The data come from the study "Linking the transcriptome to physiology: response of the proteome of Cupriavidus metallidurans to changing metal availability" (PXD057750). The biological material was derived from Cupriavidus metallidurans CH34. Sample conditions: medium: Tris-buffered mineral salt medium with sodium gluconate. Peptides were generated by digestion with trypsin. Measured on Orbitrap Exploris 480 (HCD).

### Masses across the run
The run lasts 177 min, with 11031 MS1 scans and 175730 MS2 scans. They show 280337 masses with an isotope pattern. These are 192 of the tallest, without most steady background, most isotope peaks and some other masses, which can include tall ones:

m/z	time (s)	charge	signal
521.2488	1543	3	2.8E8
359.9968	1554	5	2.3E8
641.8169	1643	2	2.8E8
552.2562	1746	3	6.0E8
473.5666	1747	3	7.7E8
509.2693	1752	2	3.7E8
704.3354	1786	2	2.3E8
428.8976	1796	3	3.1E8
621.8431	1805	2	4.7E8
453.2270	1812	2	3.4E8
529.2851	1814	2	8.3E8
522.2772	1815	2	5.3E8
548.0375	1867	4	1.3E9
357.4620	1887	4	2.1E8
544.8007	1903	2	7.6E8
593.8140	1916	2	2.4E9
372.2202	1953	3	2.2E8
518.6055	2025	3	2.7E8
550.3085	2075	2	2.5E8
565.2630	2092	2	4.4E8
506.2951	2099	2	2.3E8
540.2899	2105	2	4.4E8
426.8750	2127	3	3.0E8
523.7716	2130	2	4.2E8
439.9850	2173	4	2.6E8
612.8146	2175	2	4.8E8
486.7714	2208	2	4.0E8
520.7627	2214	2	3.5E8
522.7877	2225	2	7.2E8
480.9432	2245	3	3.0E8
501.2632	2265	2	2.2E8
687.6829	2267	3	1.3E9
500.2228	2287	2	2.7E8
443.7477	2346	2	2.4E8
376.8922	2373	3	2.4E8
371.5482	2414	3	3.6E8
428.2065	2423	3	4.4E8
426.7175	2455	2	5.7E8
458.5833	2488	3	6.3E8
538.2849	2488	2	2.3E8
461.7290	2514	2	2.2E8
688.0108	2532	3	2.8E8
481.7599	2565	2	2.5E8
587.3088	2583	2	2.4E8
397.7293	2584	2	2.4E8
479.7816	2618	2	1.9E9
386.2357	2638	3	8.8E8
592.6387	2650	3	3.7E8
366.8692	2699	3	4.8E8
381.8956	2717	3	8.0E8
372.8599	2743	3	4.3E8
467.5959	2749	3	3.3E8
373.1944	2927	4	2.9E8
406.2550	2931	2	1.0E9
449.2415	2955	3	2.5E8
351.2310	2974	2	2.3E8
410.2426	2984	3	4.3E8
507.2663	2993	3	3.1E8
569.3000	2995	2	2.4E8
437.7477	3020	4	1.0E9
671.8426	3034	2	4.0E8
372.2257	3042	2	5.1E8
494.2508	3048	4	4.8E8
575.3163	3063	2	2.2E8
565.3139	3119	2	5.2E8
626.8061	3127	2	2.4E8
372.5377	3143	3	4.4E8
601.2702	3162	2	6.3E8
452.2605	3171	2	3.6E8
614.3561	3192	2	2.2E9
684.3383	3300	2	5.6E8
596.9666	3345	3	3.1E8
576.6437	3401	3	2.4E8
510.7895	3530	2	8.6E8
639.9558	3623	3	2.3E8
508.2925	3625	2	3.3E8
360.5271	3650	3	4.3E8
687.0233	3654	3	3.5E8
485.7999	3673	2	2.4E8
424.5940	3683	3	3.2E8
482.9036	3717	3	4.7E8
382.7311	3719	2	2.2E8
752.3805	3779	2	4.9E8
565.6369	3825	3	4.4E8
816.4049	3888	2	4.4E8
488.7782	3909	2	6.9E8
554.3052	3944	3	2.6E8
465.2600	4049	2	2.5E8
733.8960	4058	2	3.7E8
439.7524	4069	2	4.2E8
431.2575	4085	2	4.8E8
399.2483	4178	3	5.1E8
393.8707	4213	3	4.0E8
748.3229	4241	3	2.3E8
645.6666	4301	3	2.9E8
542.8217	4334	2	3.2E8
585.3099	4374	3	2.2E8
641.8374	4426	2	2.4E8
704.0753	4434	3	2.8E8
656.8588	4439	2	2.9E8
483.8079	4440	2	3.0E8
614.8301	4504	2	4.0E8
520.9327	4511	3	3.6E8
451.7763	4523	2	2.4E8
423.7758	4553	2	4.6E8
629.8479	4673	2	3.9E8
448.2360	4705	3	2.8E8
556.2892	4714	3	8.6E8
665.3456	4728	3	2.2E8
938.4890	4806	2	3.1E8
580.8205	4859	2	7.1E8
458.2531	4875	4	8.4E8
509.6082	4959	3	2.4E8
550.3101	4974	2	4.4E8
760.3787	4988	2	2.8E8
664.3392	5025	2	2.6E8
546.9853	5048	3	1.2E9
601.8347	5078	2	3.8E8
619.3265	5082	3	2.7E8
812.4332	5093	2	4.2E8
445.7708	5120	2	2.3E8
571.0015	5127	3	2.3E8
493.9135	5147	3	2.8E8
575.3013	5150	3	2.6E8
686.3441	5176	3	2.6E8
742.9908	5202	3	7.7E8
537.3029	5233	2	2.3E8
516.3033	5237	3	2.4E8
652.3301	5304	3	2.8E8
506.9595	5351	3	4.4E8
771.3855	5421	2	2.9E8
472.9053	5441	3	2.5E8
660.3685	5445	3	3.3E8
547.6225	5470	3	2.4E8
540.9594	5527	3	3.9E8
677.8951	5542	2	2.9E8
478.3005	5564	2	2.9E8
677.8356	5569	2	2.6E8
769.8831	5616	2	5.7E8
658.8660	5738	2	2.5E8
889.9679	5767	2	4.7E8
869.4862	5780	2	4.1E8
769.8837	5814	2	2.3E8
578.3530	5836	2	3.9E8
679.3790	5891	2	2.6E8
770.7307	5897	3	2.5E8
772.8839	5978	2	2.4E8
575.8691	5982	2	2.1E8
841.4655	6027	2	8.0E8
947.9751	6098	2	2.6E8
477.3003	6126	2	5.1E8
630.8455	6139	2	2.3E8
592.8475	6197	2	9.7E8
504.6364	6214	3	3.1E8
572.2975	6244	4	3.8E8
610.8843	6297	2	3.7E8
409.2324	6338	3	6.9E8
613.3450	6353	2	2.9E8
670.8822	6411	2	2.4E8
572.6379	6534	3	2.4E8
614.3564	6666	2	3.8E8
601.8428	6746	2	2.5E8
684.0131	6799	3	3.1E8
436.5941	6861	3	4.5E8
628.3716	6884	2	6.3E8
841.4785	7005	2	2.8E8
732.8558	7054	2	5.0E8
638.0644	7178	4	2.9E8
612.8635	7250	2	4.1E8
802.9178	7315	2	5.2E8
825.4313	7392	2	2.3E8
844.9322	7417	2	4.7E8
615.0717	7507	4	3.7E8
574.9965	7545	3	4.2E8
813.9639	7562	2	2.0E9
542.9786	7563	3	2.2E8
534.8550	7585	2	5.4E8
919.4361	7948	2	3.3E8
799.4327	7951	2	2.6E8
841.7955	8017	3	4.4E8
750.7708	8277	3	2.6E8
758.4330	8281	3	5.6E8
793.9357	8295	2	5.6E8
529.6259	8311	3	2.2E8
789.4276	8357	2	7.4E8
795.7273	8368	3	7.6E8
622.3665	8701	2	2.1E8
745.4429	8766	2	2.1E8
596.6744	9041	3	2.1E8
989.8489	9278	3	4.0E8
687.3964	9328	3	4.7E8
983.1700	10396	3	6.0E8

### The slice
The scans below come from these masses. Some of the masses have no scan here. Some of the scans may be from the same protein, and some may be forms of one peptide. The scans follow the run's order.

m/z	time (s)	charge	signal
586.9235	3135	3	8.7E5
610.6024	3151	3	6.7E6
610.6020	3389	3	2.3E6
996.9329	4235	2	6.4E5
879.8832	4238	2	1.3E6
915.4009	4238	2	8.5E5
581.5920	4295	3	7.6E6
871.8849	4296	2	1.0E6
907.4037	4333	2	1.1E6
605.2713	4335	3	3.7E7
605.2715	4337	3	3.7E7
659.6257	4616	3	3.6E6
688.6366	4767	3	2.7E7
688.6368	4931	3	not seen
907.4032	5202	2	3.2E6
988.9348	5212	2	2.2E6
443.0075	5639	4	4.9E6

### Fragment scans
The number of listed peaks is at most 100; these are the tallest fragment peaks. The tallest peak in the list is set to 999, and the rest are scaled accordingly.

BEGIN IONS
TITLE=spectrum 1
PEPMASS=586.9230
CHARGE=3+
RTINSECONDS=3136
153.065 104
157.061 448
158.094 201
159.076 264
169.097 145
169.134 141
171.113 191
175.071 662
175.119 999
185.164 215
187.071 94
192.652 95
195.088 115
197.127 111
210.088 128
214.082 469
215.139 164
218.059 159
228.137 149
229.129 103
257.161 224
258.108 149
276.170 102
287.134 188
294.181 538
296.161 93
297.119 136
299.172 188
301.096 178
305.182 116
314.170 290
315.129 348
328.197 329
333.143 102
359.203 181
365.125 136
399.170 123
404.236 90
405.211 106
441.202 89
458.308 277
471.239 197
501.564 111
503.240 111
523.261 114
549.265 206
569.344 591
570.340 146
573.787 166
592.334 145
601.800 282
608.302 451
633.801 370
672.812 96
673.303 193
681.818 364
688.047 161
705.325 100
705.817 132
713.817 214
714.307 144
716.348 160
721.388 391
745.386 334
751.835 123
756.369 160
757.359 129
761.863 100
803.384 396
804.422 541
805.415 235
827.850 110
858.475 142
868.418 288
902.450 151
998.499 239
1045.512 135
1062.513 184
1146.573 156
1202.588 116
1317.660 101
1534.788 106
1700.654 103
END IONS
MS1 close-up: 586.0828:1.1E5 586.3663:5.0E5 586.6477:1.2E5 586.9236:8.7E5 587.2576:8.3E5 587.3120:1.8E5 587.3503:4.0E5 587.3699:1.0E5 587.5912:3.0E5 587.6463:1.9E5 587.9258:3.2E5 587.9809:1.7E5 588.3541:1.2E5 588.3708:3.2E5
Labelled peaks: 175.071 (b(2)); 804.422 (y(7)-CH4SO); 294.181 (y(2)); 214.082 (b(3)-H2O); 608.302 (y(5)); 157.061 (b(2)-H2O); 721.388 (y(6)); 633.801 (y(11)++); 681.818 (y(12)-CH4SO++); 315.129 (b(4)-H2O); 868.418 (y(7)); 601.800 (y(11)-CH4SO++); 998.499 (y(9)-CH4SO); 713.817 (y(12)++); 1062.513 (y(9)); 365.125 (C[Carbamidomethyl]GF internal); 1202.588 (y(11)-CH4SO); 503.240 (y(8)++); 827.850 (y(15)-NH3++); 405.211 (y(3)-NH3); 333.143 (b(4)); 276.170 (y(2)-H2O)
Proposed peptide: SSGTC[Carbamidomethyl]GFGHM[Oxidation]LGEQFK - high
Source protein: Extra-cytoplasmic Solute Receptor protein (bug, Q1LR19)

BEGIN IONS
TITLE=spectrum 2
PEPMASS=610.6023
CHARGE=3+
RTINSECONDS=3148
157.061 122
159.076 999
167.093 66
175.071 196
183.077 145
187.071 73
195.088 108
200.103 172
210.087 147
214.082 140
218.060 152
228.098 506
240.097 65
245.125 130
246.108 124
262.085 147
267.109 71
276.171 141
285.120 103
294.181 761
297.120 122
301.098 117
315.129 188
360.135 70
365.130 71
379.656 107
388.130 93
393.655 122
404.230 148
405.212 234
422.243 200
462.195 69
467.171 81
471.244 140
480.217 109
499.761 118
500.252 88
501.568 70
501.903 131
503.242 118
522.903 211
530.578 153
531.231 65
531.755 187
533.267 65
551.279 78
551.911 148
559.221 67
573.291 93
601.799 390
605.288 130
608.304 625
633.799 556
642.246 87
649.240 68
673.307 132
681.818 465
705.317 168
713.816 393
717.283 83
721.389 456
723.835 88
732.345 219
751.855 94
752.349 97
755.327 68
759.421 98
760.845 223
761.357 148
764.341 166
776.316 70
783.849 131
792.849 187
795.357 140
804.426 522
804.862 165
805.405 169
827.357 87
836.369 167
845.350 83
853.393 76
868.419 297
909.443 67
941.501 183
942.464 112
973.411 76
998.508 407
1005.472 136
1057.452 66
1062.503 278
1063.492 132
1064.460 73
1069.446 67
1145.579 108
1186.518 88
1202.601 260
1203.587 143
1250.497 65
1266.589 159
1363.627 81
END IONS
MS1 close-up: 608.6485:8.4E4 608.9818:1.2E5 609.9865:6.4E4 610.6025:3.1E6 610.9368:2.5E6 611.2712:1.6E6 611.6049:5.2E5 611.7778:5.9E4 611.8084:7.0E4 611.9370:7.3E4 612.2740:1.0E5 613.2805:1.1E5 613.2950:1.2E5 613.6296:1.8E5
Against scan 1, this peptide measures about 71.04 Da heavier. Recurring here: scan 1's y(2), y(5), y(6), y(7), y(8)++, y(9), y(11)++ and y(12)++. Shifted by that mass: that scan's b(2) to 246.108 (b(3) here).
Labelled peaks: 159.076 (b(2)); 294.181 (y(2)); 608.304 (y(5)); 633.799 (y(11)++); 804.426 (y(7)-CH4SO); 228.098 (b(3)-H2O); 681.818 (y(12)-CH4SO++); 721.389 (y(6)); 998.508 (y(9)-CH4SO); 713.816 (y(12)++); 601.799 (y(11)-CH4SO++); 868.419 (y(7)); 1062.503 (y(9)); 1202.601 (y(11)-CH4SO); 405.212 (y(3)-NH3); 760.845 (y(14)-CH4SO++); 732.345 (y(13)-CH4SO++); 422.243 (y(3)); 175.071 (SS internal); 315.129 (GEQ internal); 792.849 (y(14)++); 531.755 (y(9)++); 836.369 (y(15)++); 764.341 (y(13)++); 1266.589 (y(11)); 218.060 (C[Carbamidomethyl]G internal); 404.230 (y(3)-H2O); 262.085 (TC[Carbamidomethyl] internal); 276.171 (y(2)-H2O); 471.244 (y(8)-CH4SO++); 1005.472 (y(8)); 783.849 (y(14)-H2O++); 605.288 (y(10)++); 246.108 (b(3)); 157.061 (SS-H2O internal); 297.120 (GEQ-H2O internal); 503.242 (y(8)++); 195.088 (GH internal); 1145.579 (y(10)-CH4SO); 285.120 (b(4)-H2O); 573.291 (y(10)-CH4SO++); 827.357 (y(15)-H2O++); 551.279 (y(4)); 187.071 (GE internal); 365.130 (C[Carbamidomethyl]GF internal); 462.195 (GEQF internal); 755.327 (y(13)-H2O++); 167.093 (GH-CO internal); 533.267 (y(4)-H2O)
Proposed peptide: ASSGTC[Carbamidomethyl]GFGHM[Oxidation]LGEQFK - high
Source protein: Extra-cytoplasmic Solute Receptor protein (bug, Q1LR19)

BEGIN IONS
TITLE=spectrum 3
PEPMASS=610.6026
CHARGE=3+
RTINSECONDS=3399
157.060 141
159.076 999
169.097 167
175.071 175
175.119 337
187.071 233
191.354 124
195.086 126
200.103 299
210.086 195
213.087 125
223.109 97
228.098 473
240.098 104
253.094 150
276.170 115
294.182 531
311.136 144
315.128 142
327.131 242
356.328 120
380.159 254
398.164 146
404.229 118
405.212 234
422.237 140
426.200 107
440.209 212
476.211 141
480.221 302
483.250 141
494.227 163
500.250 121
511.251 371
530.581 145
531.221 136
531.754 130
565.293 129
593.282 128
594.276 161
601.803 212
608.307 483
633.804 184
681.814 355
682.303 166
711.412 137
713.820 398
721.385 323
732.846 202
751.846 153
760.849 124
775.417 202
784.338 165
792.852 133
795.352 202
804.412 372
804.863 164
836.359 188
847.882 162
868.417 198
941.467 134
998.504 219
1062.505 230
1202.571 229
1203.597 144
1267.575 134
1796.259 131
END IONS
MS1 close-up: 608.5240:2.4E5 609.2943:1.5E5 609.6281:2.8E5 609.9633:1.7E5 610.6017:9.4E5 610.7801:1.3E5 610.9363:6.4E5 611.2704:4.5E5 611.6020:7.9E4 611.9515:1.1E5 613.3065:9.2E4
The same precursor as scan 2, but 4 min later. The peaks in common include scan 2's y(6), y(7), y(9), y(9)++, y(11)++, y(12)++, y(14)++ and y(15)++.
Labelled peaks: 159.076 (b(2)); 294.182 (y(2)); 608.307 (y(5)); 228.098 (b(3)-H2O); 713.820 (y(12)++); 681.814 (y(12)-CH4SO++); 721.385 (y(6)); 405.212 (y(3)-NH3); 1062.505 (y(9)); 998.504 (y(9)-CH4SO); 601.803 (y(11)-CH4SO++); 868.417 (y(7)); 836.359 (y(15)++); 633.804 (y(11)++); 784.338 (y(14)-NH3++); 315.128 (GEQ internal); 422.237 (y(3)); 792.852 (y(14)++); 531.754 (y(9)++); 760.849 (y(14)-CH4SO++); 404.229 (y(3)-H2O); 276.170 (y(2)-H2O); 426.200 (y(7)-NH3++)
Proposed peptide: ASSGTC[Carbamidomethyl]GFGHM[Oxidation]LGEQFK - high
Source protein: Extra-cytoplasmic Solute Receptor protein (bug, Q1LR19)

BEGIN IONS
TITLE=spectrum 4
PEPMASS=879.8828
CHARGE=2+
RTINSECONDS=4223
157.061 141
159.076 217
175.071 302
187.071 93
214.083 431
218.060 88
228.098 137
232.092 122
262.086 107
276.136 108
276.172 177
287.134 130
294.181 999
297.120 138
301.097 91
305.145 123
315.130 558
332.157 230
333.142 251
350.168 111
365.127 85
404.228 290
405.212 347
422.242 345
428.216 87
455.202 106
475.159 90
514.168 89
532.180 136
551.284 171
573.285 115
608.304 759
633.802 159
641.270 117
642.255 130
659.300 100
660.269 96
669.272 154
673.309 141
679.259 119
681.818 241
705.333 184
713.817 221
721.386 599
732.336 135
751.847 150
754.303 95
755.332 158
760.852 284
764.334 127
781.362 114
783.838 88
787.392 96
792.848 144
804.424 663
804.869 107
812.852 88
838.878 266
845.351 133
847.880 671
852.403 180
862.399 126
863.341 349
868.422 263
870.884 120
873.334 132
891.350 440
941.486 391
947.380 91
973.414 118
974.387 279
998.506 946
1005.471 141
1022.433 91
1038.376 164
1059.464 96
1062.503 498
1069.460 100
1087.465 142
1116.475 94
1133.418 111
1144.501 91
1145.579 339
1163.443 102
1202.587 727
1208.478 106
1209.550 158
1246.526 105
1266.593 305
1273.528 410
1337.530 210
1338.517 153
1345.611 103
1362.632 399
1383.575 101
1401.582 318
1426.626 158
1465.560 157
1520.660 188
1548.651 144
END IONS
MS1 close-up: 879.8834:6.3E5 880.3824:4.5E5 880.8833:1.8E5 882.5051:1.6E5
Same neutral mass as scan 1, in a different charge state, but 18 min later. Recurring here: scan 1's b(4), y(2), y(5), y(6), y(7), y(9), y(11)++ and y(12)++.
Labelled peaks: 294.181 (y(2)); 998.506 (y(9)-CH4SO); 608.304 (y(5)); 1202.587 (y(11)-CH4SO); 847.880 (parent-CH4SO++); 804.424 (y(7)-CH4SO); 721.386 (y(6)); 315.130 (b(4)-H2O); 1062.503 (y(9)); 891.350 (b(9)); 214.083 (b(3)-H2O); 1273.528 (b(13)-CH4SO); 1362.632 (y(12)-CH4SO); 941.486 (y(8)-CH4SO); 863.341 (a(9)); 405.212 (y(3)-NH3); 422.242 (y(3)); 1145.579 (y(10)-CH4SO); 1401.582 (b(14)-CH4SO); 1266.593 (y(11)); 175.071 (b(2)); 404.228 (y(3)-H2O); 760.852 (y(14)-CH4SO++); 868.422 (y(7)); 333.142 (b(4)); 681.818 (y(12)-CH4SO++); 713.817 (y(12)++); 159.076 (GT internal); 1337.530 (b(13)); 276.172 (y(2)-H2O); 551.284 (y(4)); 1038.376 (b(10)); 633.802 (y(11)++); 1426.626 (y(12)); 755.332 (y(13)-H2O++); 1209.550 (y(10)); 1465.560 (b(14)); 669.272 (b(13)++); 792.848 (y(14)++); 1548.651 (b(15)-CH4SO); 1087.465 (b(11)-CH4SO); 157.061 (b(2)-H2O); 1005.471 (y(8)); 532.180 (b(6)-H2O); 732.336 (y(13)-CH4SO++); 873.334 (b(9)-H2O); 764.334 (y(13)++); 305.145 (a(4)); 232.092 (b(3)); 870.884 (parent-H2O++); 679.259 (b(7)-H2O); 276.136 (QF internal); 262.086 (TC[Carbamidomethyl] internal); 1208.478 (b(12)); 660.269 (b(13)-H2O++); 187.071 (GE internal); 475.159 (b(5)-H2O); 783.838 (y(14)-H2O++); 218.060 (C[Carbamidomethyl]G internal); 428.216 (LGEQ internal); 365.127 (C[Carbamidomethyl]GF internal)
Proposed peptide: SSGTC[Carbamidomethyl]GFGHM[Oxidation]LGEQFK - high
Source protein: Extra-cytoplasmic Solute Receptor protein (bug, Q1LR19)

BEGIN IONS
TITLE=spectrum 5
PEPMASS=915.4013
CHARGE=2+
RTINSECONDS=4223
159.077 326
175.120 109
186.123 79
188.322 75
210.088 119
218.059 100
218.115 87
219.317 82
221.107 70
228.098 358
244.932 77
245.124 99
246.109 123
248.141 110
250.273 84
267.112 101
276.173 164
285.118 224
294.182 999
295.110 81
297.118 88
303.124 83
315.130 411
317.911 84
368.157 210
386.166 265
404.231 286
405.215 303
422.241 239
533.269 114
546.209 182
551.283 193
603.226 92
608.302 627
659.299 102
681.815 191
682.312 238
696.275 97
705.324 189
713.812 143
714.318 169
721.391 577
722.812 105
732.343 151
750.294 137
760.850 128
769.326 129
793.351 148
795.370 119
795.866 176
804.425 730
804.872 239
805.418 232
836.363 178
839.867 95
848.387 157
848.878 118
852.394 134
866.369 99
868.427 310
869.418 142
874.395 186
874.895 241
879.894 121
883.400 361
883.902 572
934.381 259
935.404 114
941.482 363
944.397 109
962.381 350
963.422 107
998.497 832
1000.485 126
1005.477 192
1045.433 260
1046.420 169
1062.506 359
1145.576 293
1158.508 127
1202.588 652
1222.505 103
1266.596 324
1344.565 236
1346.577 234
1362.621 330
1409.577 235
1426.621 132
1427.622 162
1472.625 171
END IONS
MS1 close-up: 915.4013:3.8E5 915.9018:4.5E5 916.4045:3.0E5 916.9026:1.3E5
The same neutral mass as scan 3, at another charge, but 14 min later. Recurring here: scan 3's y(2), y(3), y(5), y(6), y(7), y(9), y(12)++ and y(15)++.
Labelled peaks: 294.182 (y(2)); 804.425 (y(7)-CH4SO); 608.302 (y(5)); 721.391 (y(6)); 883.902 (parent-CH4SO++ isotope); 315.130 (GEQ internal); 941.482 (y(8)-CH4SO); 883.400 (parent-CH4SO++); 1062.506 (y(9)); 228.098 (b(3)-H2O); 962.381 (b(10)); 1362.621 (y(12)-CH4SO); 159.077 (b(2)); 1266.596 (y(11)); 868.427 (y(7)); 405.215 (y(3)-NH3); 1145.576 (y(10)-CH4SO); 404.231 (y(3)-H2O); 386.166 (b(5)-H2O); 934.381 (a(10)); 422.241 (y(3)); 682.312 (y(12)-CH4SO++ isotope); 1344.565 (b(14)-CH4SO); 285.118 (b(4)-H2O); 551.283 (y(4)); 1005.477 (y(8)); 681.815 (y(12)-CH4SO++); 546.209 (b(11)-H2O++); 836.363 (y(15)++); 1472.625 (b(15)-CH4SO); 714.318 (y(12)++ isotope); 276.173 (y(2)-H2O); 1427.622 (y(12) isotope); 713.812 (y(12)++); 750.294 (b(8)-H2O); 1426.621 (y(12)); 1158.508 (b(12)-CH4SO); 246.109 (b(3)); 879.894 (y(16)++); 533.269 (y(4)-H2O); 1222.505 (b(12)); 603.226 (b(7)-H2O); 297.118 (GEQ-H2O internal); 218.115 (a(3))
Proposed peptide: ASSGTC[Carbamidomethyl]GFGHM[Oxidation]LGEQFK - high
Source protein: Extra-cytoplasmic Solute Receptor protein (bug, Q1LR19)

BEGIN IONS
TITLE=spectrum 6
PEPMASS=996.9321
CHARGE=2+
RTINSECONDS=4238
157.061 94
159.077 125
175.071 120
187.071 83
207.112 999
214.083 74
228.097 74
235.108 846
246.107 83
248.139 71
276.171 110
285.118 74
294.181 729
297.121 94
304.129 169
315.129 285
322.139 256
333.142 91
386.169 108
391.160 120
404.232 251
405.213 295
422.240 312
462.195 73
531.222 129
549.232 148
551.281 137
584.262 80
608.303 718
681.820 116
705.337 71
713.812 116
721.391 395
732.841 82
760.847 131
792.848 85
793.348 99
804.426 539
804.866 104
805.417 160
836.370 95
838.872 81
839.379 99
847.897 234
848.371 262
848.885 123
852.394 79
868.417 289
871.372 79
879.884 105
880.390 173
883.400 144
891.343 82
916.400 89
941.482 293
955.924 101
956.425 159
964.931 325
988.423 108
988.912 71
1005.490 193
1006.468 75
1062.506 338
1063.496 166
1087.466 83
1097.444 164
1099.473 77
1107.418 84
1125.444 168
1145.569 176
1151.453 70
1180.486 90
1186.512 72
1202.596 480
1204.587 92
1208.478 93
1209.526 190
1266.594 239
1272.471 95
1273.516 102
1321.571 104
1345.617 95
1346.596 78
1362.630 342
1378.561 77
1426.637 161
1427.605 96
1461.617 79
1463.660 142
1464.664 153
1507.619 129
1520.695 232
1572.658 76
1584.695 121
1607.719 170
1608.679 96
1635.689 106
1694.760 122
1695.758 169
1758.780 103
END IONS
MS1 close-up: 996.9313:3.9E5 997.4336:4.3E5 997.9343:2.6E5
Relative to scan 5, the neutral mass is about 163.06 Da heavier. Shared peaks include scan 5's y(7), y(8), y(9), y(11), y(12), y(12)++, y(15)++ and y(16)++. Moved by the same mass: that scan's b(2) to 322.139 (b(3) here), b(10) to 1125.444 (b(11) here).
Labelled peaks: 207.112 (a(2)); 235.108 (b(2)); 294.181 (y(2)); 608.303 (y(5)); 804.426 (y(7)-CH4SO); 1202.596 (y(11)-CH4SO); 721.391 (y(6)); 1362.630 (y(12)-CH4SO); 1062.506 (y(9)); 964.931 (parent-CH4SO++); 422.240 (y(3)); 405.213 (y(3)-NH3); 941.482 (y(8)-CH4SO); 868.417 (y(7)); 315.129 (GEQ internal); 322.139 (b(3)); 404.232 (y(3)-H2O); 1266.594 (y(11)); 1520.695 (y(14)-CH4SO); 1005.490 (y(8)); 1145.569 (y(10)-CH4SO); 880.390 (y(16)++ isotope); 1607.719 (y(15)-CH4SO); 1695.758 (y(16)-CH4SO isotope); 304.129 (b(3)-H2O); 1125.444 (b(11)); 1097.444 (a(11)); 1426.637 (y(12)); 549.232 (b(6)-H2O); 551.281 (y(4)); 760.847 (y(14)-CH4SO++); 1507.619 (b(15)-CH4SO); 159.077 (AS internal); 1694.760 (y(16)-CH4SO); 1584.695 (y(14)); 175.071 (SS internal); 391.160 (b(4)-H2O); 681.820 (y(12)-CH4SO++); 713.812 (y(12)++); 276.171 (y(2)-H2O); 988.423 (parent-NH3++); 1635.689 (b(16)-CH4SO); 879.884 (y(16)++); 1321.571 (b(13)-CH4SO); 1758.780 (y(16)); 793.348 (y(14)++ isotope); 1272.471 (b(12)); 836.370 (y(15)++); 297.121 (GEQ-H2O internal); 157.061 (SS-H2O internal); 1208.478 (b(12)-CH4SO); 333.142 (SSGT internal); 792.848 (y(14)++); 1107.418 (b(11)-H2O); 187.071 (GE internal); 246.107 (ASS internal); 871.372 (y(16)-NH3++); 228.097 (ASS-H2O internal)
Proposed peptide: YASSGTC[Carbamidomethyl]GFGHM[Oxidation]LGEQFK - high
Source protein: Extra-cytoplasmic Solute Receptor protein (bug, Q1LR19)

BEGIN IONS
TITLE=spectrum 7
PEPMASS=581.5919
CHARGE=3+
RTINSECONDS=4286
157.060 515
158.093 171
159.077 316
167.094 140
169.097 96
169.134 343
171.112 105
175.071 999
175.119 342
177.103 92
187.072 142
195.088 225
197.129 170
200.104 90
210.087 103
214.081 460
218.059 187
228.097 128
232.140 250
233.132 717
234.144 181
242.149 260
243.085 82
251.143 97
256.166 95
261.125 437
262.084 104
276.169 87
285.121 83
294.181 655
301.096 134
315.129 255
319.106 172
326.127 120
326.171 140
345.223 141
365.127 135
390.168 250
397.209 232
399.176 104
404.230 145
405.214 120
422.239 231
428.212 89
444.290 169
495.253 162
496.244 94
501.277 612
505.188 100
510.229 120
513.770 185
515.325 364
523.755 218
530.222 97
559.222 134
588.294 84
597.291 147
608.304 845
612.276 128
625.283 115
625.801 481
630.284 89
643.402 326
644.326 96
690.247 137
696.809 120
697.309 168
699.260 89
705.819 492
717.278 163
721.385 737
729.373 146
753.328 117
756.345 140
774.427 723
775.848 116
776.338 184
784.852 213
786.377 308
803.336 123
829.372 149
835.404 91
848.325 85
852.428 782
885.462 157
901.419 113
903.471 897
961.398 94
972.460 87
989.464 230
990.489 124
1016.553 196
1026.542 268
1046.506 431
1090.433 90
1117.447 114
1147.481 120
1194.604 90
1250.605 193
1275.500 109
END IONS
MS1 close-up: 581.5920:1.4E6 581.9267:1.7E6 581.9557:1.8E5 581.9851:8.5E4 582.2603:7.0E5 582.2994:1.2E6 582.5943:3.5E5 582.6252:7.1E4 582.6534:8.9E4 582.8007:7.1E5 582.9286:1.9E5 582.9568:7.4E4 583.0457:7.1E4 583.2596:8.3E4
Against scan 1, this peptide measures about 15.99 Da lighter. Shared peaks include scan 1's b(2), y(2), y(5) and y(6). Moved by the same mass, divided by the ion's charge: that scan's y(7) to 852.428, y(9) to 1046.506, y(11)++ to 625.801, y(12)++ to 705.819.
Labelled peaks: 175.071 (b(2)); 608.304 (y(5)); 852.428 (y(7)); 721.385 (y(6)); 294.181 (y(2)); 157.060 (b(2)-H2O); 705.819 (y(12)++); 625.801 (y(11)++); 214.081 (b(3)-H2O); 1046.506 (y(9)); 159.077 (GT internal); 315.129 (b(4)-H2O); 422.239 (y(3)); 195.088 (GH internal); 523.755 (y(9)++); 784.852 (y(14)++); 1250.605 (y(11)); 218.059 (C[Carbamidomethyl]G internal); 776.338 (y(14)-NH3++); 319.106 (GTC[Carbamidomethyl] internal); 697.309 (y(12)-NH3++); 597.291 (y(10)++); 404.230 (y(3)-H2O); 187.072 (GE internal); 167.094 (GH-CO internal); 756.345 (y(13)++); 365.127 (C[Carbamidomethyl]GF internal); 301.096 (GTC[Carbamidomethyl]-H2O internal); 696.809 (y(12)-H2O++); 326.127 (GHM internal); 405.214 (y(3)-NH3); 775.848 (y(14)-H2O++); 1117.447 (b(11)-H2O); 171.112 (LG internal); 399.176 (GFGH internal); 262.084 (TC[Carbamidomethyl] internal); 835.404 (y(7)-NH3); 428.212 (LGEQ internal); 972.460 (y(8)-NH3); 276.169 (y(2)-H2O)
Proposed peptide: SSGTC[Carbamidomethyl]GFGHMLGEQFK - high
Source protein: Extra-cytoplasmic Solute Receptor protein (bug, Q1LR19)

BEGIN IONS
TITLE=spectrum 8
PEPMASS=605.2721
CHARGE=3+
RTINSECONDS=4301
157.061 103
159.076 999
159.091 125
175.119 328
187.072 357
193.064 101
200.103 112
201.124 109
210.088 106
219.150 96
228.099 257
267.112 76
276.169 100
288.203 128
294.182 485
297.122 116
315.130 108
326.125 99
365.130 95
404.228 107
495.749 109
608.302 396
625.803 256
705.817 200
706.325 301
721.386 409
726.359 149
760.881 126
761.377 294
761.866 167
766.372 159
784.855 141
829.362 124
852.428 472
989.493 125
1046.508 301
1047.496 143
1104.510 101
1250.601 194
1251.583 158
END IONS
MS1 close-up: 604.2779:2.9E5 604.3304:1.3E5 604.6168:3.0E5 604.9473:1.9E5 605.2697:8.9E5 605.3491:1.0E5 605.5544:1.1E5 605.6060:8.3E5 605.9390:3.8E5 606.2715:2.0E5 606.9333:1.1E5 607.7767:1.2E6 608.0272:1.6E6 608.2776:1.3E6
Compared with scan 2, the neutral mass is about 15.99 Da lighter. Recurring here: that scan's b(2), y(2), y(5) and y(6). Moved by the same mass, divided by the ion's charge: scan 2's y(7) to 852.428, y(8) to 989.493, y(9) to 1046.508, y(11) to 1250.601, y(11)++ to 625.803.
Labelled peaks: 159.076 (b(2)); 294.182 (y(2)); 852.428 (y(7)); 721.386 (y(6)); 608.302 (y(5)); 187.072 (GE internal); 1046.508 (y(9)); 228.099 (b(3)-H2O); 625.803 (y(11)++); 705.817 (y(12)++); 1250.601 (y(11)); 784.855 (y(14)++); 989.493 (y(8)); 297.122 (GEQ-H2O internal); 315.130 (GEQ internal); 404.228 (y(3)-H2O); 276.169 (y(2)-H2O); 326.125 (GHM internal); 365.130 (C[Carbamidomethyl]GF internal)
Proposed peptide: ASSGTC[Carbamidomethyl]GFGHMLGEQFK - high
Source protein: Extra-cytoplasmic Solute Receptor protein (bug, Q1LR19)

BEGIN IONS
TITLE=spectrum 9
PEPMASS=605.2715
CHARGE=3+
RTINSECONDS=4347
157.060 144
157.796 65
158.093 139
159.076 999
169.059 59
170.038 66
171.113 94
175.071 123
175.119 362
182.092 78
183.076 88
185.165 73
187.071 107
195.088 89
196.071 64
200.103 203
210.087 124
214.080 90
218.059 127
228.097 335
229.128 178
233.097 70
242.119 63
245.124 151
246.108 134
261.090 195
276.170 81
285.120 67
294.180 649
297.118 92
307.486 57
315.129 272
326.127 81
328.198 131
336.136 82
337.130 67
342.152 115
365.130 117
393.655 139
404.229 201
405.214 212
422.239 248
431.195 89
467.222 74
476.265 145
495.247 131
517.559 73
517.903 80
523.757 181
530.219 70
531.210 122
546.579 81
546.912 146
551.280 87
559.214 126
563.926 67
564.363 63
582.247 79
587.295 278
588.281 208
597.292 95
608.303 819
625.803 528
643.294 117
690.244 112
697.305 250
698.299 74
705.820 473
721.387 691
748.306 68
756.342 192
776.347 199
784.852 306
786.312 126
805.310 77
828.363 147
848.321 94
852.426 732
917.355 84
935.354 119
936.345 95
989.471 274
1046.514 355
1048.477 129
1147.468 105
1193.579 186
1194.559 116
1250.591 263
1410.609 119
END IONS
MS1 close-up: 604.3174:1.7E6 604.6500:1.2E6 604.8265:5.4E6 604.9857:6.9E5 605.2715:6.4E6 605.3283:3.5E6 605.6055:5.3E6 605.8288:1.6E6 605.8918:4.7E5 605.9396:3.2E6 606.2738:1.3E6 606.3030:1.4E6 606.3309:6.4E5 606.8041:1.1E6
The same precursor as scan 8. Shared peaks include that scan's y(5), y(6), y(7), y(9), y(11), y(11)++, y(12)++ and y(14)++.
Labelled peaks: 159.076 (b(2)); 608.303 (y(5)); 852.426 (y(7)); 721.387 (y(6)); 294.180 (y(2)); 625.803 (y(11)++); 705.820 (y(12)++); 1046.514 (y(9)); 228.097 (b(3)-H2O); 784.852 (y(14)++); 315.129 (GEQ internal); 1250.591 (y(11)); 697.305 (y(12)-NH3++); 422.239 (y(3)); 405.214 (y(3)-NH3); 588.281 (y(10)-H2O++); 404.229 (y(3)-H2O); 756.342 (y(13)++); 1193.579 (y(10)); 523.757 (y(9)++); 828.363 (y(15)++); 157.060 (SS-H2O internal); 246.108 (b(3)); 495.247 (y(8)++); 218.059 (C[Carbamidomethyl]G internal); 175.071 (SS internal); 365.130 (C[Carbamidomethyl]GF internal); 187.071 (GE internal); 597.292 (y(10)++); 171.113 (LG internal); 297.118 (GEQ-H2O internal); 195.088 (GH internal); 431.195 (MLGE internal); 551.280 (y(4)); 276.170 (y(2)-H2O); 326.127 (GHM internal); 285.120 (b(4)-H2O); 169.059 (GE-H2O internal)
Proposed peptide: ASSGTC[Carbamidomethyl]GFGHMLGEQFK - high
Source protein: Extra-cytoplasmic Solute Receptor protein (bug, Q1LR19)

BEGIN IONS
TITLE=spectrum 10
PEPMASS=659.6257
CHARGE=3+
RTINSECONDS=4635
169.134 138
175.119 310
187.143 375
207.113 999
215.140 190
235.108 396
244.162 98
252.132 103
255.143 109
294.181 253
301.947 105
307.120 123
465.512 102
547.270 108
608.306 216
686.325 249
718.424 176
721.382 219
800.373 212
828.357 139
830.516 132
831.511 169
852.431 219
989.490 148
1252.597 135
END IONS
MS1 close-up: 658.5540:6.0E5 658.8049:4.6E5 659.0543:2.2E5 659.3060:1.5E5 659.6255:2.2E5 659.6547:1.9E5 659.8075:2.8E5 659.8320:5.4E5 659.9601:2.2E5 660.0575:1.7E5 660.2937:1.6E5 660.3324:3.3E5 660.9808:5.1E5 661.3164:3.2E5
Against scan 6, the neutral mass is about 15.99 Da lighter. The peaks in common include that scan's b(2), y(2) and y(5). Shifted by that mass: that scan's y(7) to 852.431, y(8) to 989.490.
Labelled peaks: 207.113 (a(2)); 235.108 (b(2)); 294.181 (y(2)); 852.431 (y(7)); 608.306 (y(5)); 989.490 (y(8))
Proposed peptide: YASSGTC[Carbamidomethyl]GFGHMLGEQFK - fairly high
Source protein: Extra-cytoplasmic Solute Receptor protein (bug, Q1LR19)

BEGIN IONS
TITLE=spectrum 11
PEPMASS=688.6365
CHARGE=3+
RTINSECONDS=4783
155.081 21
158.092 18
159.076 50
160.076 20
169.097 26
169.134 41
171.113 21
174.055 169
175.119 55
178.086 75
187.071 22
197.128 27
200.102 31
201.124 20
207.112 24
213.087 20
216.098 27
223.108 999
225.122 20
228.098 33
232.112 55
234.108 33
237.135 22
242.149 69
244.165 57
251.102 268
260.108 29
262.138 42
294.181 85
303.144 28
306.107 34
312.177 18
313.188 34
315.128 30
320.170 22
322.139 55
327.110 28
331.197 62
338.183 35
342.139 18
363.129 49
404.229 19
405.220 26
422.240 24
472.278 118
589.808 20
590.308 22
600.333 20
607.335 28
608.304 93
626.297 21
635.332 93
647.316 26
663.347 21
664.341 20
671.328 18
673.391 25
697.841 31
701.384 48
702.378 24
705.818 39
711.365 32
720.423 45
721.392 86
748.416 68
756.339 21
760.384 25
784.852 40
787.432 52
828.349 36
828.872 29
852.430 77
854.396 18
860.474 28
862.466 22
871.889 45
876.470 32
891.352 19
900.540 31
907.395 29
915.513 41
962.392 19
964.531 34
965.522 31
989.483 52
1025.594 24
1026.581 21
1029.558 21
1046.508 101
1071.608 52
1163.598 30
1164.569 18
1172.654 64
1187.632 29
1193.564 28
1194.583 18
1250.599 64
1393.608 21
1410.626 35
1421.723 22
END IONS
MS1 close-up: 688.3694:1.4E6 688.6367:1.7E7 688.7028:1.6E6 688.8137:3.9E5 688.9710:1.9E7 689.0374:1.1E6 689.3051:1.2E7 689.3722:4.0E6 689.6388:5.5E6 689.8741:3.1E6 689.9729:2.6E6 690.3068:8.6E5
Relative to scan 10, the neutral mass is about 87.03 Da heavier. Recurring here: that scan's y(2), y(5), y(7) and y(8). Shifted by that mass: scan 10's b(2) to 322.139 (b(3) here).
Labelled peaks: 223.108 (a(2)); 251.102 (b(2)); 1046.508 (y(9)); 608.304 (y(5)); 721.392 (y(6)); 294.181 (y(2)); 852.430 (y(7)); 1250.599 (y(11)); 322.139 (b(3)); 989.483 (y(8)); 159.076 (AS internal); 871.889 (y(16)++); 784.852 (y(14)++); 705.818 (y(12)++); 1410.626 (y(12)); 315.128 (GEQ internal); 907.395 (y(17)++); 1193.564 (y(10)); 422.240 (y(3)); 187.071 (GE internal); 1393.608 (y(12)-NH3); 756.339 (y(13)++); 171.113 (LG internal); 404.229 (y(3)-H2O)
Proposed peptide: SYASSGTC[Carbamidomethyl]GFGHMLGEQFK - high
Source protein: Extra-cytoplasmic Solute Receptor protein (bug, Q1LR19)

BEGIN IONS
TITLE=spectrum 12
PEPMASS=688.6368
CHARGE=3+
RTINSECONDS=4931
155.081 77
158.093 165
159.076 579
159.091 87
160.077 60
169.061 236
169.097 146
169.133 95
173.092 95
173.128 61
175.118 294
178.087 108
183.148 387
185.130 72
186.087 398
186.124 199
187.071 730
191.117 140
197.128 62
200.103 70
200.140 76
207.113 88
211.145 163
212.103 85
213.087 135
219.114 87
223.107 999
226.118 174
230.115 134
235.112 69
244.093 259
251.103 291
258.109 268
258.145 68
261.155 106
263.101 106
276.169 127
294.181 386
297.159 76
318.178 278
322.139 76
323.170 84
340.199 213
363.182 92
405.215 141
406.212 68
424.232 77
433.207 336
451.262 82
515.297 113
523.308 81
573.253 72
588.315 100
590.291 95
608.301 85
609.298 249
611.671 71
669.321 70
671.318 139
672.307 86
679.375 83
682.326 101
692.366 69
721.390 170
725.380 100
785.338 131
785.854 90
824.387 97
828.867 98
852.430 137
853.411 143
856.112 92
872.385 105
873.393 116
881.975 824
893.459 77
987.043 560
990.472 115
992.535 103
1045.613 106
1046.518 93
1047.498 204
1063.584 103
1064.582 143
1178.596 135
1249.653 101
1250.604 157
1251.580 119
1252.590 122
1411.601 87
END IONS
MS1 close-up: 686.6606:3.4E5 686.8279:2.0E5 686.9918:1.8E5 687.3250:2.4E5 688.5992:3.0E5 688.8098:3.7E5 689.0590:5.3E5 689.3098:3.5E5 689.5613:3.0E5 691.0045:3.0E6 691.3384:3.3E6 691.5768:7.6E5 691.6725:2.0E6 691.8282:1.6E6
The same precursor as scan 11, but 2 min later. The peaks in common include that scan's b(2), b(3), y(2), y(5), y(6), y(7), y(9) and y(11).
Labelled peaks: 223.107 (a(2)); 294.181 (y(2)); 251.103 (b(2)); 721.390 (y(6)); 1250.604 (y(11)); 405.215 (y(3)-NH3); 852.430 (y(7)); 276.169 (y(2)-H2O); 590.291 (y(5)-H2O); 1046.518 (y(9)); 608.301 (y(5)); 322.139 (b(3))
Proposed peptide: SYASSGTC[Carbamidomethyl]GFGHMLGEQFK - fairly high
Source protein: Extra-cytoplasmic Solute Receptor protein (bug, Q1LR19)

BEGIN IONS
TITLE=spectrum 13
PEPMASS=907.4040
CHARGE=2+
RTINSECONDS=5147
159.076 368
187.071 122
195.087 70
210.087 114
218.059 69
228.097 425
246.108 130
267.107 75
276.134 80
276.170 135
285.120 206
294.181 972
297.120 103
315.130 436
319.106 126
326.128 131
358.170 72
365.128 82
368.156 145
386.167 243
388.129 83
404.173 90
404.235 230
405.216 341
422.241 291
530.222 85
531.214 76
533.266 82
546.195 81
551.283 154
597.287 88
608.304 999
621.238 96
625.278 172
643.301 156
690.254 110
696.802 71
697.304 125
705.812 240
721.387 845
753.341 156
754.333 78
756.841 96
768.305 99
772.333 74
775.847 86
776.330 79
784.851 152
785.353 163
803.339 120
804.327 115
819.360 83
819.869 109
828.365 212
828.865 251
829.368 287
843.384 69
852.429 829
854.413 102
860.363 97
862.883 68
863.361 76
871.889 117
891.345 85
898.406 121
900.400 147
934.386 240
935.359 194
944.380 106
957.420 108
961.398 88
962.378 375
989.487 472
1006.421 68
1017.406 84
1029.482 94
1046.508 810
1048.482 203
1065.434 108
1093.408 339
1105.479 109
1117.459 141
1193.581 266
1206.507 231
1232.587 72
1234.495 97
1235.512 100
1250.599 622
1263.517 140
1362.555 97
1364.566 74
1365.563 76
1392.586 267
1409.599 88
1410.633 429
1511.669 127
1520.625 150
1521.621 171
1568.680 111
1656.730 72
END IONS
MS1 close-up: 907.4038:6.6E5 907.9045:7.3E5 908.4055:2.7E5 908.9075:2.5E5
The same neutral mass as scan 9, at another charge, but 13 min later. The peaks in common include scan 9's y(7), y(9), y(10), y(10)++, y(11), y(12)++, y(14)++ and y(15)++.
Labelled peaks: 608.304 (y(5)); 294.181 (y(2)); 721.387 (y(6)); 852.429 (y(7)); 1046.508 (y(9)); 1250.599 (y(11)); 989.487 (y(8)); 315.130 (GEQ internal); 1410.633 (y(12)); 228.097 (b(3)-H2O); 962.378 (b(10)); 159.076 (b(2)); 405.216 (y(3)-NH3); 1093.408 (b(11)); 422.241 (y(3)); 829.368 (y(15)++ 2nd isotope); 1392.586 (b(14)); 1193.581 (y(10)); 828.865 (y(15)++ isotope); 386.167 (b(5)-H2O); 934.386 (a(10)); 705.812 (y(12)++); 1206.507 (b(12)); 828.365 (y(15)++); 285.120 (b(4)-H2O); 1521.621 (b(15) isotope); 785.353 (y(14)++ isotope); 551.283 (y(4)); 784.851 (y(14)++); 1520.625 (b(15)); 1263.517 (b(13)); 276.170 (y(2)-H2O); 326.128 (GHM internal); 246.108 (b(3)); 1511.669 (y(13)); 319.106 (GTC[Carbamidomethyl] internal); 697.304 (y(12)-NH3++); 187.071 (GE internal); 898.406 (parent-H2O++); 871.889 (y(16)++); 1568.680 (y(14)); 819.869 (y(15)-NH3++); 944.380 (b(10)-H2O); 297.120 (GEQ-H2O internal); 768.305 (b(8)); 621.238 (b(7)); 1029.482 (y(9)-NH3); 404.173 (b(5)); 597.287 (y(10)++); 775.847 (y(14)-H2O++); 819.360 (y(15)-H2O++); 365.128 (C[Carbamidomethyl]GF internal); 533.266 (y(4)-H2O); 546.195 (b(6)-H2O); 276.134 (QF internal); 776.330 (y(14)-NH3++); 863.361 (y(16)-NH3++); 1365.563 (a(14) isotope); 1364.566 (a(14)); 1232.587 (y(11)-H2O); 696.802 (y(12)-H2O++); 195.087 (GH internal); 218.059 (C[Carbamidomethyl]G internal); 862.883 (y(16)-H2O++)
Proposed peptide: ASSGTC[Carbamidomethyl]GFGHMLGEQFK - high
Source protein: Extra-cytoplasmic Solute Receptor protein (bug, Q1LR19)

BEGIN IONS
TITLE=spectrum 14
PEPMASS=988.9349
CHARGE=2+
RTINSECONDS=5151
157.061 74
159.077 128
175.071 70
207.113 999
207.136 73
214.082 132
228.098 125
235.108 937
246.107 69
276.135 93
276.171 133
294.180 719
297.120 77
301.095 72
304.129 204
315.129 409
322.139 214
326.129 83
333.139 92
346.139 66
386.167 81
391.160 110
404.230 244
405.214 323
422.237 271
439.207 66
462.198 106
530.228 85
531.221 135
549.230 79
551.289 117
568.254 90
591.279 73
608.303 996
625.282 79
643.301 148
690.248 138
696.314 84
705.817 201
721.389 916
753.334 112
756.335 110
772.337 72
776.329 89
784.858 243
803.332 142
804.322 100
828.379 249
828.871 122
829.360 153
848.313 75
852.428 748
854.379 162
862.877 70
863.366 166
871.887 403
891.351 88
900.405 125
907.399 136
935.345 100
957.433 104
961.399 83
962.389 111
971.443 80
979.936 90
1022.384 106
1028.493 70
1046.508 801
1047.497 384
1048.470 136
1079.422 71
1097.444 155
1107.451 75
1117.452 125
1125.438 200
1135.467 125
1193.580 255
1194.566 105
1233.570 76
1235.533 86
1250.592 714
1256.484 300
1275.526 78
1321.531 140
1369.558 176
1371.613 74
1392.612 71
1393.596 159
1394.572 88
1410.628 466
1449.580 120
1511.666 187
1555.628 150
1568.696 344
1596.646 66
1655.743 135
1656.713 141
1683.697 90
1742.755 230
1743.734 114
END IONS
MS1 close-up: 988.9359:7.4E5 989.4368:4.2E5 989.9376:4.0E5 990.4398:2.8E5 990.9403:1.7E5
The same neutral mass as scan 10, at another charge, but 9 min later. The peaks in common include that scan's b(2), y(2), y(5) and y(7).
Labelled peaks: 207.113 (a(2)); 608.303 (y(5)); 235.108 (b(2)); 721.389 (y(6)); 1046.508 (y(9)); 852.428 (y(7)); 294.180 (y(2)); 1250.592 (y(11)); 1410.628 (y(12)); 315.129 (GEQ internal); 871.887 (y(16)++); 1568.696 (y(14)); 405.214 (y(3)-NH3); 1256.484 (b(12)); 422.237 (y(3)); 1193.580 (y(10)); 828.379 (y(15)++); 404.230 (y(3)-H2O); 784.858 (y(14)++); 1742.755 (y(16)); 322.139 (b(3)); 304.129 (b(3)-H2O); 705.817 (y(12)++); 1125.438 (b(11)); 1511.666 (y(13)); 1369.558 (b(13)); 863.366 (y(16)-NH3++); 1393.596 (y(12)-NH3); 1097.444 (a(11)); 1555.628 (b(15)); 907.399 (y(17)++); 1655.743 (y(15)); 276.171 (y(2)-H2O); 159.077 (AS internal); 228.098 (ASS-H2O internal); 551.289 (y(4)); 756.335 (y(13)++); 391.160 (b(4)-H2O); 462.198 (GEQF internal); 276.135 (QF internal); 333.139 (SSGT internal); 1683.697 (b(16)); 979.936 (parent-H2O++); 776.329 (y(14)-NH3++); 326.129 (GHM internal); 549.230 (b(6)-H2O); 297.120 (GEQ-H2O internal); 1233.570 (y(11)-NH3); 1107.451 (b(11)-H2O); 157.061 (SS-H2O internal); 591.279 (y(5)-NH3); 1392.612 (y(12)-H2O); 175.071 (SS internal); 1028.493 (y(9)-H2O); 862.877 (y(16)-H2O++); 246.107 (ASS internal)
Proposed peptide: YASSGTC[Carbamidomethyl]GFGHMLGEQFK - high
Source protein: Extra-cytoplasmic Solute Receptor protein (bug, Q1LR19)

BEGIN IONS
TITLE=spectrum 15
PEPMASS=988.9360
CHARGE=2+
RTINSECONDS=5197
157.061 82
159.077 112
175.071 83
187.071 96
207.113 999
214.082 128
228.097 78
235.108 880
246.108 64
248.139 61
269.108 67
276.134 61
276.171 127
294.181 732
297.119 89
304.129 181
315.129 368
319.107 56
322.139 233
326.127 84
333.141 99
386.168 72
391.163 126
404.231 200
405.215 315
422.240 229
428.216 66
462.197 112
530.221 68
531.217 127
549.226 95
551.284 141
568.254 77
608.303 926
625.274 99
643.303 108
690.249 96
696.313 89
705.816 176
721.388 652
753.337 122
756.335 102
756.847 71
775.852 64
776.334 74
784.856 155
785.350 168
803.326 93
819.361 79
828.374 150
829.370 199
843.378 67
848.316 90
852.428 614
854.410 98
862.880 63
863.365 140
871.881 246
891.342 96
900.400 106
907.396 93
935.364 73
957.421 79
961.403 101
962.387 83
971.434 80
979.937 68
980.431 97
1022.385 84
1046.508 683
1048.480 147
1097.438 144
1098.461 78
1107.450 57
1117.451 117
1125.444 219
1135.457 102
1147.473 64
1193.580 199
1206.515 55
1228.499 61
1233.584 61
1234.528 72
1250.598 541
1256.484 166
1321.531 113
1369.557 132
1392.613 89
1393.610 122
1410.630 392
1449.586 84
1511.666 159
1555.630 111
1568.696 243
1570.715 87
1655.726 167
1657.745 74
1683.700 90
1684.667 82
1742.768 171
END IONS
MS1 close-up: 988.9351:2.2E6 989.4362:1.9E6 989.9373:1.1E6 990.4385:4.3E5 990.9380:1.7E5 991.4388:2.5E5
Same neutral mass as scan 10, in a different charge state, but 9 min later. Shared peaks include scan 10's b(2), y(2), y(5) and y(7).
Labelled peaks: 207.113 (a(2)); 608.303 (y(5)); 235.108 (b(2)); 294.181 (y(2)); 1046.508 (y(9)); 721.388 (y(6)); 852.428 (y(7)); 1250.598 (y(11)); 1410.630 (y(12)); 315.129 (GEQ internal); 405.215 (y(3)-NH3); 871.881 (y(16)++); 1568.696 (y(14)); 322.139 (b(3)); 422.240 (y(3)); 1125.444 (b(11)); 404.231 (y(3)-H2O); 1193.580 (y(10)); 304.129 (b(3)-H2O); 705.816 (y(12)++); 1742.768 (y(16)); 1655.726 (y(15)); 1256.484 (b(12)); 1511.666 (y(13)); 784.856 (y(14)++); 828.374 (y(15)++); 551.284 (y(4)); 863.365 (y(16)-NH3++); 1369.557 (b(13)); 276.171 (y(2)-H2O); 391.163 (b(4)-H2O); 1393.610 (y(12)-NH3); 159.077 (AS internal); 462.197 (GEQF internal); 1555.630 (b(15)); 756.335 (y(13)++); 333.141 (SSGT internal); 980.431 (parent-NH3++); 187.071 (GE internal); 549.226 (b(6)-H2O); 907.396 (y(17)++); 1683.700 (b(16)); 297.119 (GEQ-H2O internal); 1392.613 (y(12)-H2O); 326.127 (GHM internal); 175.071 (SS internal); 157.061 (SS-H2O internal); 819.361 (y(15)-H2O++); 228.097 (ASS-H2O internal); 776.334 (y(14)-NH3++); 979.937 (parent-H2O++); 269.108 (HM internal); 428.216 (LGEQ internal); 246.108 (ASS internal); 775.852 (y(14)-H2O++); 862.880 (y(16)-H2O++); 248.139 (QF-CO internal); 1233.584 (y(11)-NH3); 276.134 (QF internal); 319.107 (GTC[Carbamidomethyl] internal)
Proposed peptide: YASSGTC[Carbamidomethyl]GFGHMLGEQFK - high
Source protein: Extra-cytoplasmic Solute Receptor protein (bug, Q1LR19)

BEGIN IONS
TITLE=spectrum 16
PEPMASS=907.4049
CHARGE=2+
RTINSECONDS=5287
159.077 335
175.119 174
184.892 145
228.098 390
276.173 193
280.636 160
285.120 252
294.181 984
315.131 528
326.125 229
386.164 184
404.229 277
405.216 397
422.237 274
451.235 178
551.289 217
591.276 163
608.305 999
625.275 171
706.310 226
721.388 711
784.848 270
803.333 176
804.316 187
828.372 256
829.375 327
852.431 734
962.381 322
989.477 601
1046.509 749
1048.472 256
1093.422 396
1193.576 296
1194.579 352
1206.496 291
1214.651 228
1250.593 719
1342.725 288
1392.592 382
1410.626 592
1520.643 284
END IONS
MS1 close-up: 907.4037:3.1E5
The same neutral mass as scan 8, in a different charge state, but 16 min later. Shared peaks include that scan's y(2), y(5), y(6), y(7), y(8), y(9), y(11) and y(14)++.
Labelled peaks: 608.305 (y(5)); 294.181 (y(2)); 1046.509 (y(9)); 852.431 (y(7)); 1250.593 (y(11)); 721.388 (y(6)); 989.477 (y(8)); 1410.626 (y(12)); 315.131 (GEQ internal); 405.216 (y(3)-NH3); 1093.422 (b(11)); 228.098 (b(3)-H2O); 1392.592 (b(14)); 1194.579 (y(10) isotope); 159.077 (b(2)); 962.381 (b(10)); 1193.576 (y(10)); 1206.496 (b(12)); 1520.643 (b(15)); 404.229 (y(3)-H2O); 422.237 (y(3)); 784.848 (y(14)++); 828.372 (y(15)++); 285.120 (b(4)-H2O); 551.289 (y(4)); 276.173 (y(2)-H2O); 386.164 (b(5)-H2O); 591.276 (y(5)-NH3)
Proposed peptide: ASSGTC[Carbamidomethyl]GFGHMLGEQFK - high
Source protein: Extra-cytoplasmic Solute Receptor protein (bug, Q1LR19)

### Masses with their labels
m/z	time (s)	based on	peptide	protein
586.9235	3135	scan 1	SSGTC[Carbamidomethyl]GFGHM[Oxidation]LGEQFK	bug
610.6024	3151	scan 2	ASSGTC[Carbamidomethyl]GFGHM[Oxidation]LGEQFK	bug
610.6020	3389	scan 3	ASSGTC[Carbamidomethyl]GFGHM[Oxidation]LGEQFK	bug
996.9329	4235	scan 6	YASSGTC[Carbamidomethyl]GFGHM[Oxidation]LGEQFK	bug
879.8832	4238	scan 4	SSGTC[Carbamidomethyl]GFGHM[Oxidation]LGEQFK	bug
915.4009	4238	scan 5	ASSGTC[Carbamidomethyl]GFGHM[Oxidation]LGEQFK	bug
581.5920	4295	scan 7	SSGTC[Carbamidomethyl]GFGHMLGEQFK	bug
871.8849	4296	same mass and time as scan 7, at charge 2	SSGTC[Carbamidomethyl]GFGHMLGEQFK	bug
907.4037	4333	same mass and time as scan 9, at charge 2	ASSGTC[Carbamidomethyl]GFGHMLGEQFK	bug
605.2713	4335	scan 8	ASSGTC[Carbamidomethyl]GFGHMLGEQFK	bug
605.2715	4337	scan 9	ASSGTC[Carbamidomethyl]GFGHMLGEQFK	bug
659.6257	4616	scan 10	YASSGTC[Carbamidomethyl]GFGHMLGEQFK	bug
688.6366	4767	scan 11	SYASSGTC[Carbamidomethyl]GFGHMLGEQFK	bug
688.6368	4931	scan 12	SYASSGTC[Carbamidomethyl]GFGHMLGEQFK	bug
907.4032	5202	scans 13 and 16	ASSGTC[Carbamidomethyl]GFGHMLGEQFK	bug
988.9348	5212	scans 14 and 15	YASSGTC[Carbamidomethyl]GFGHMLGEQFK	bug
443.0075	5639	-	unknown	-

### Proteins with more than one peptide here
- Scans 1, 2, 3, 4, 5, 6, 7, 8, 9, 10, 11, 12, 13, 14, 15 and 16: 4 peptides of Extra-cytoplasmic Solute Receptor protein (bug, Q1LR19). These scans cover residues 156-174 of its 326 residues.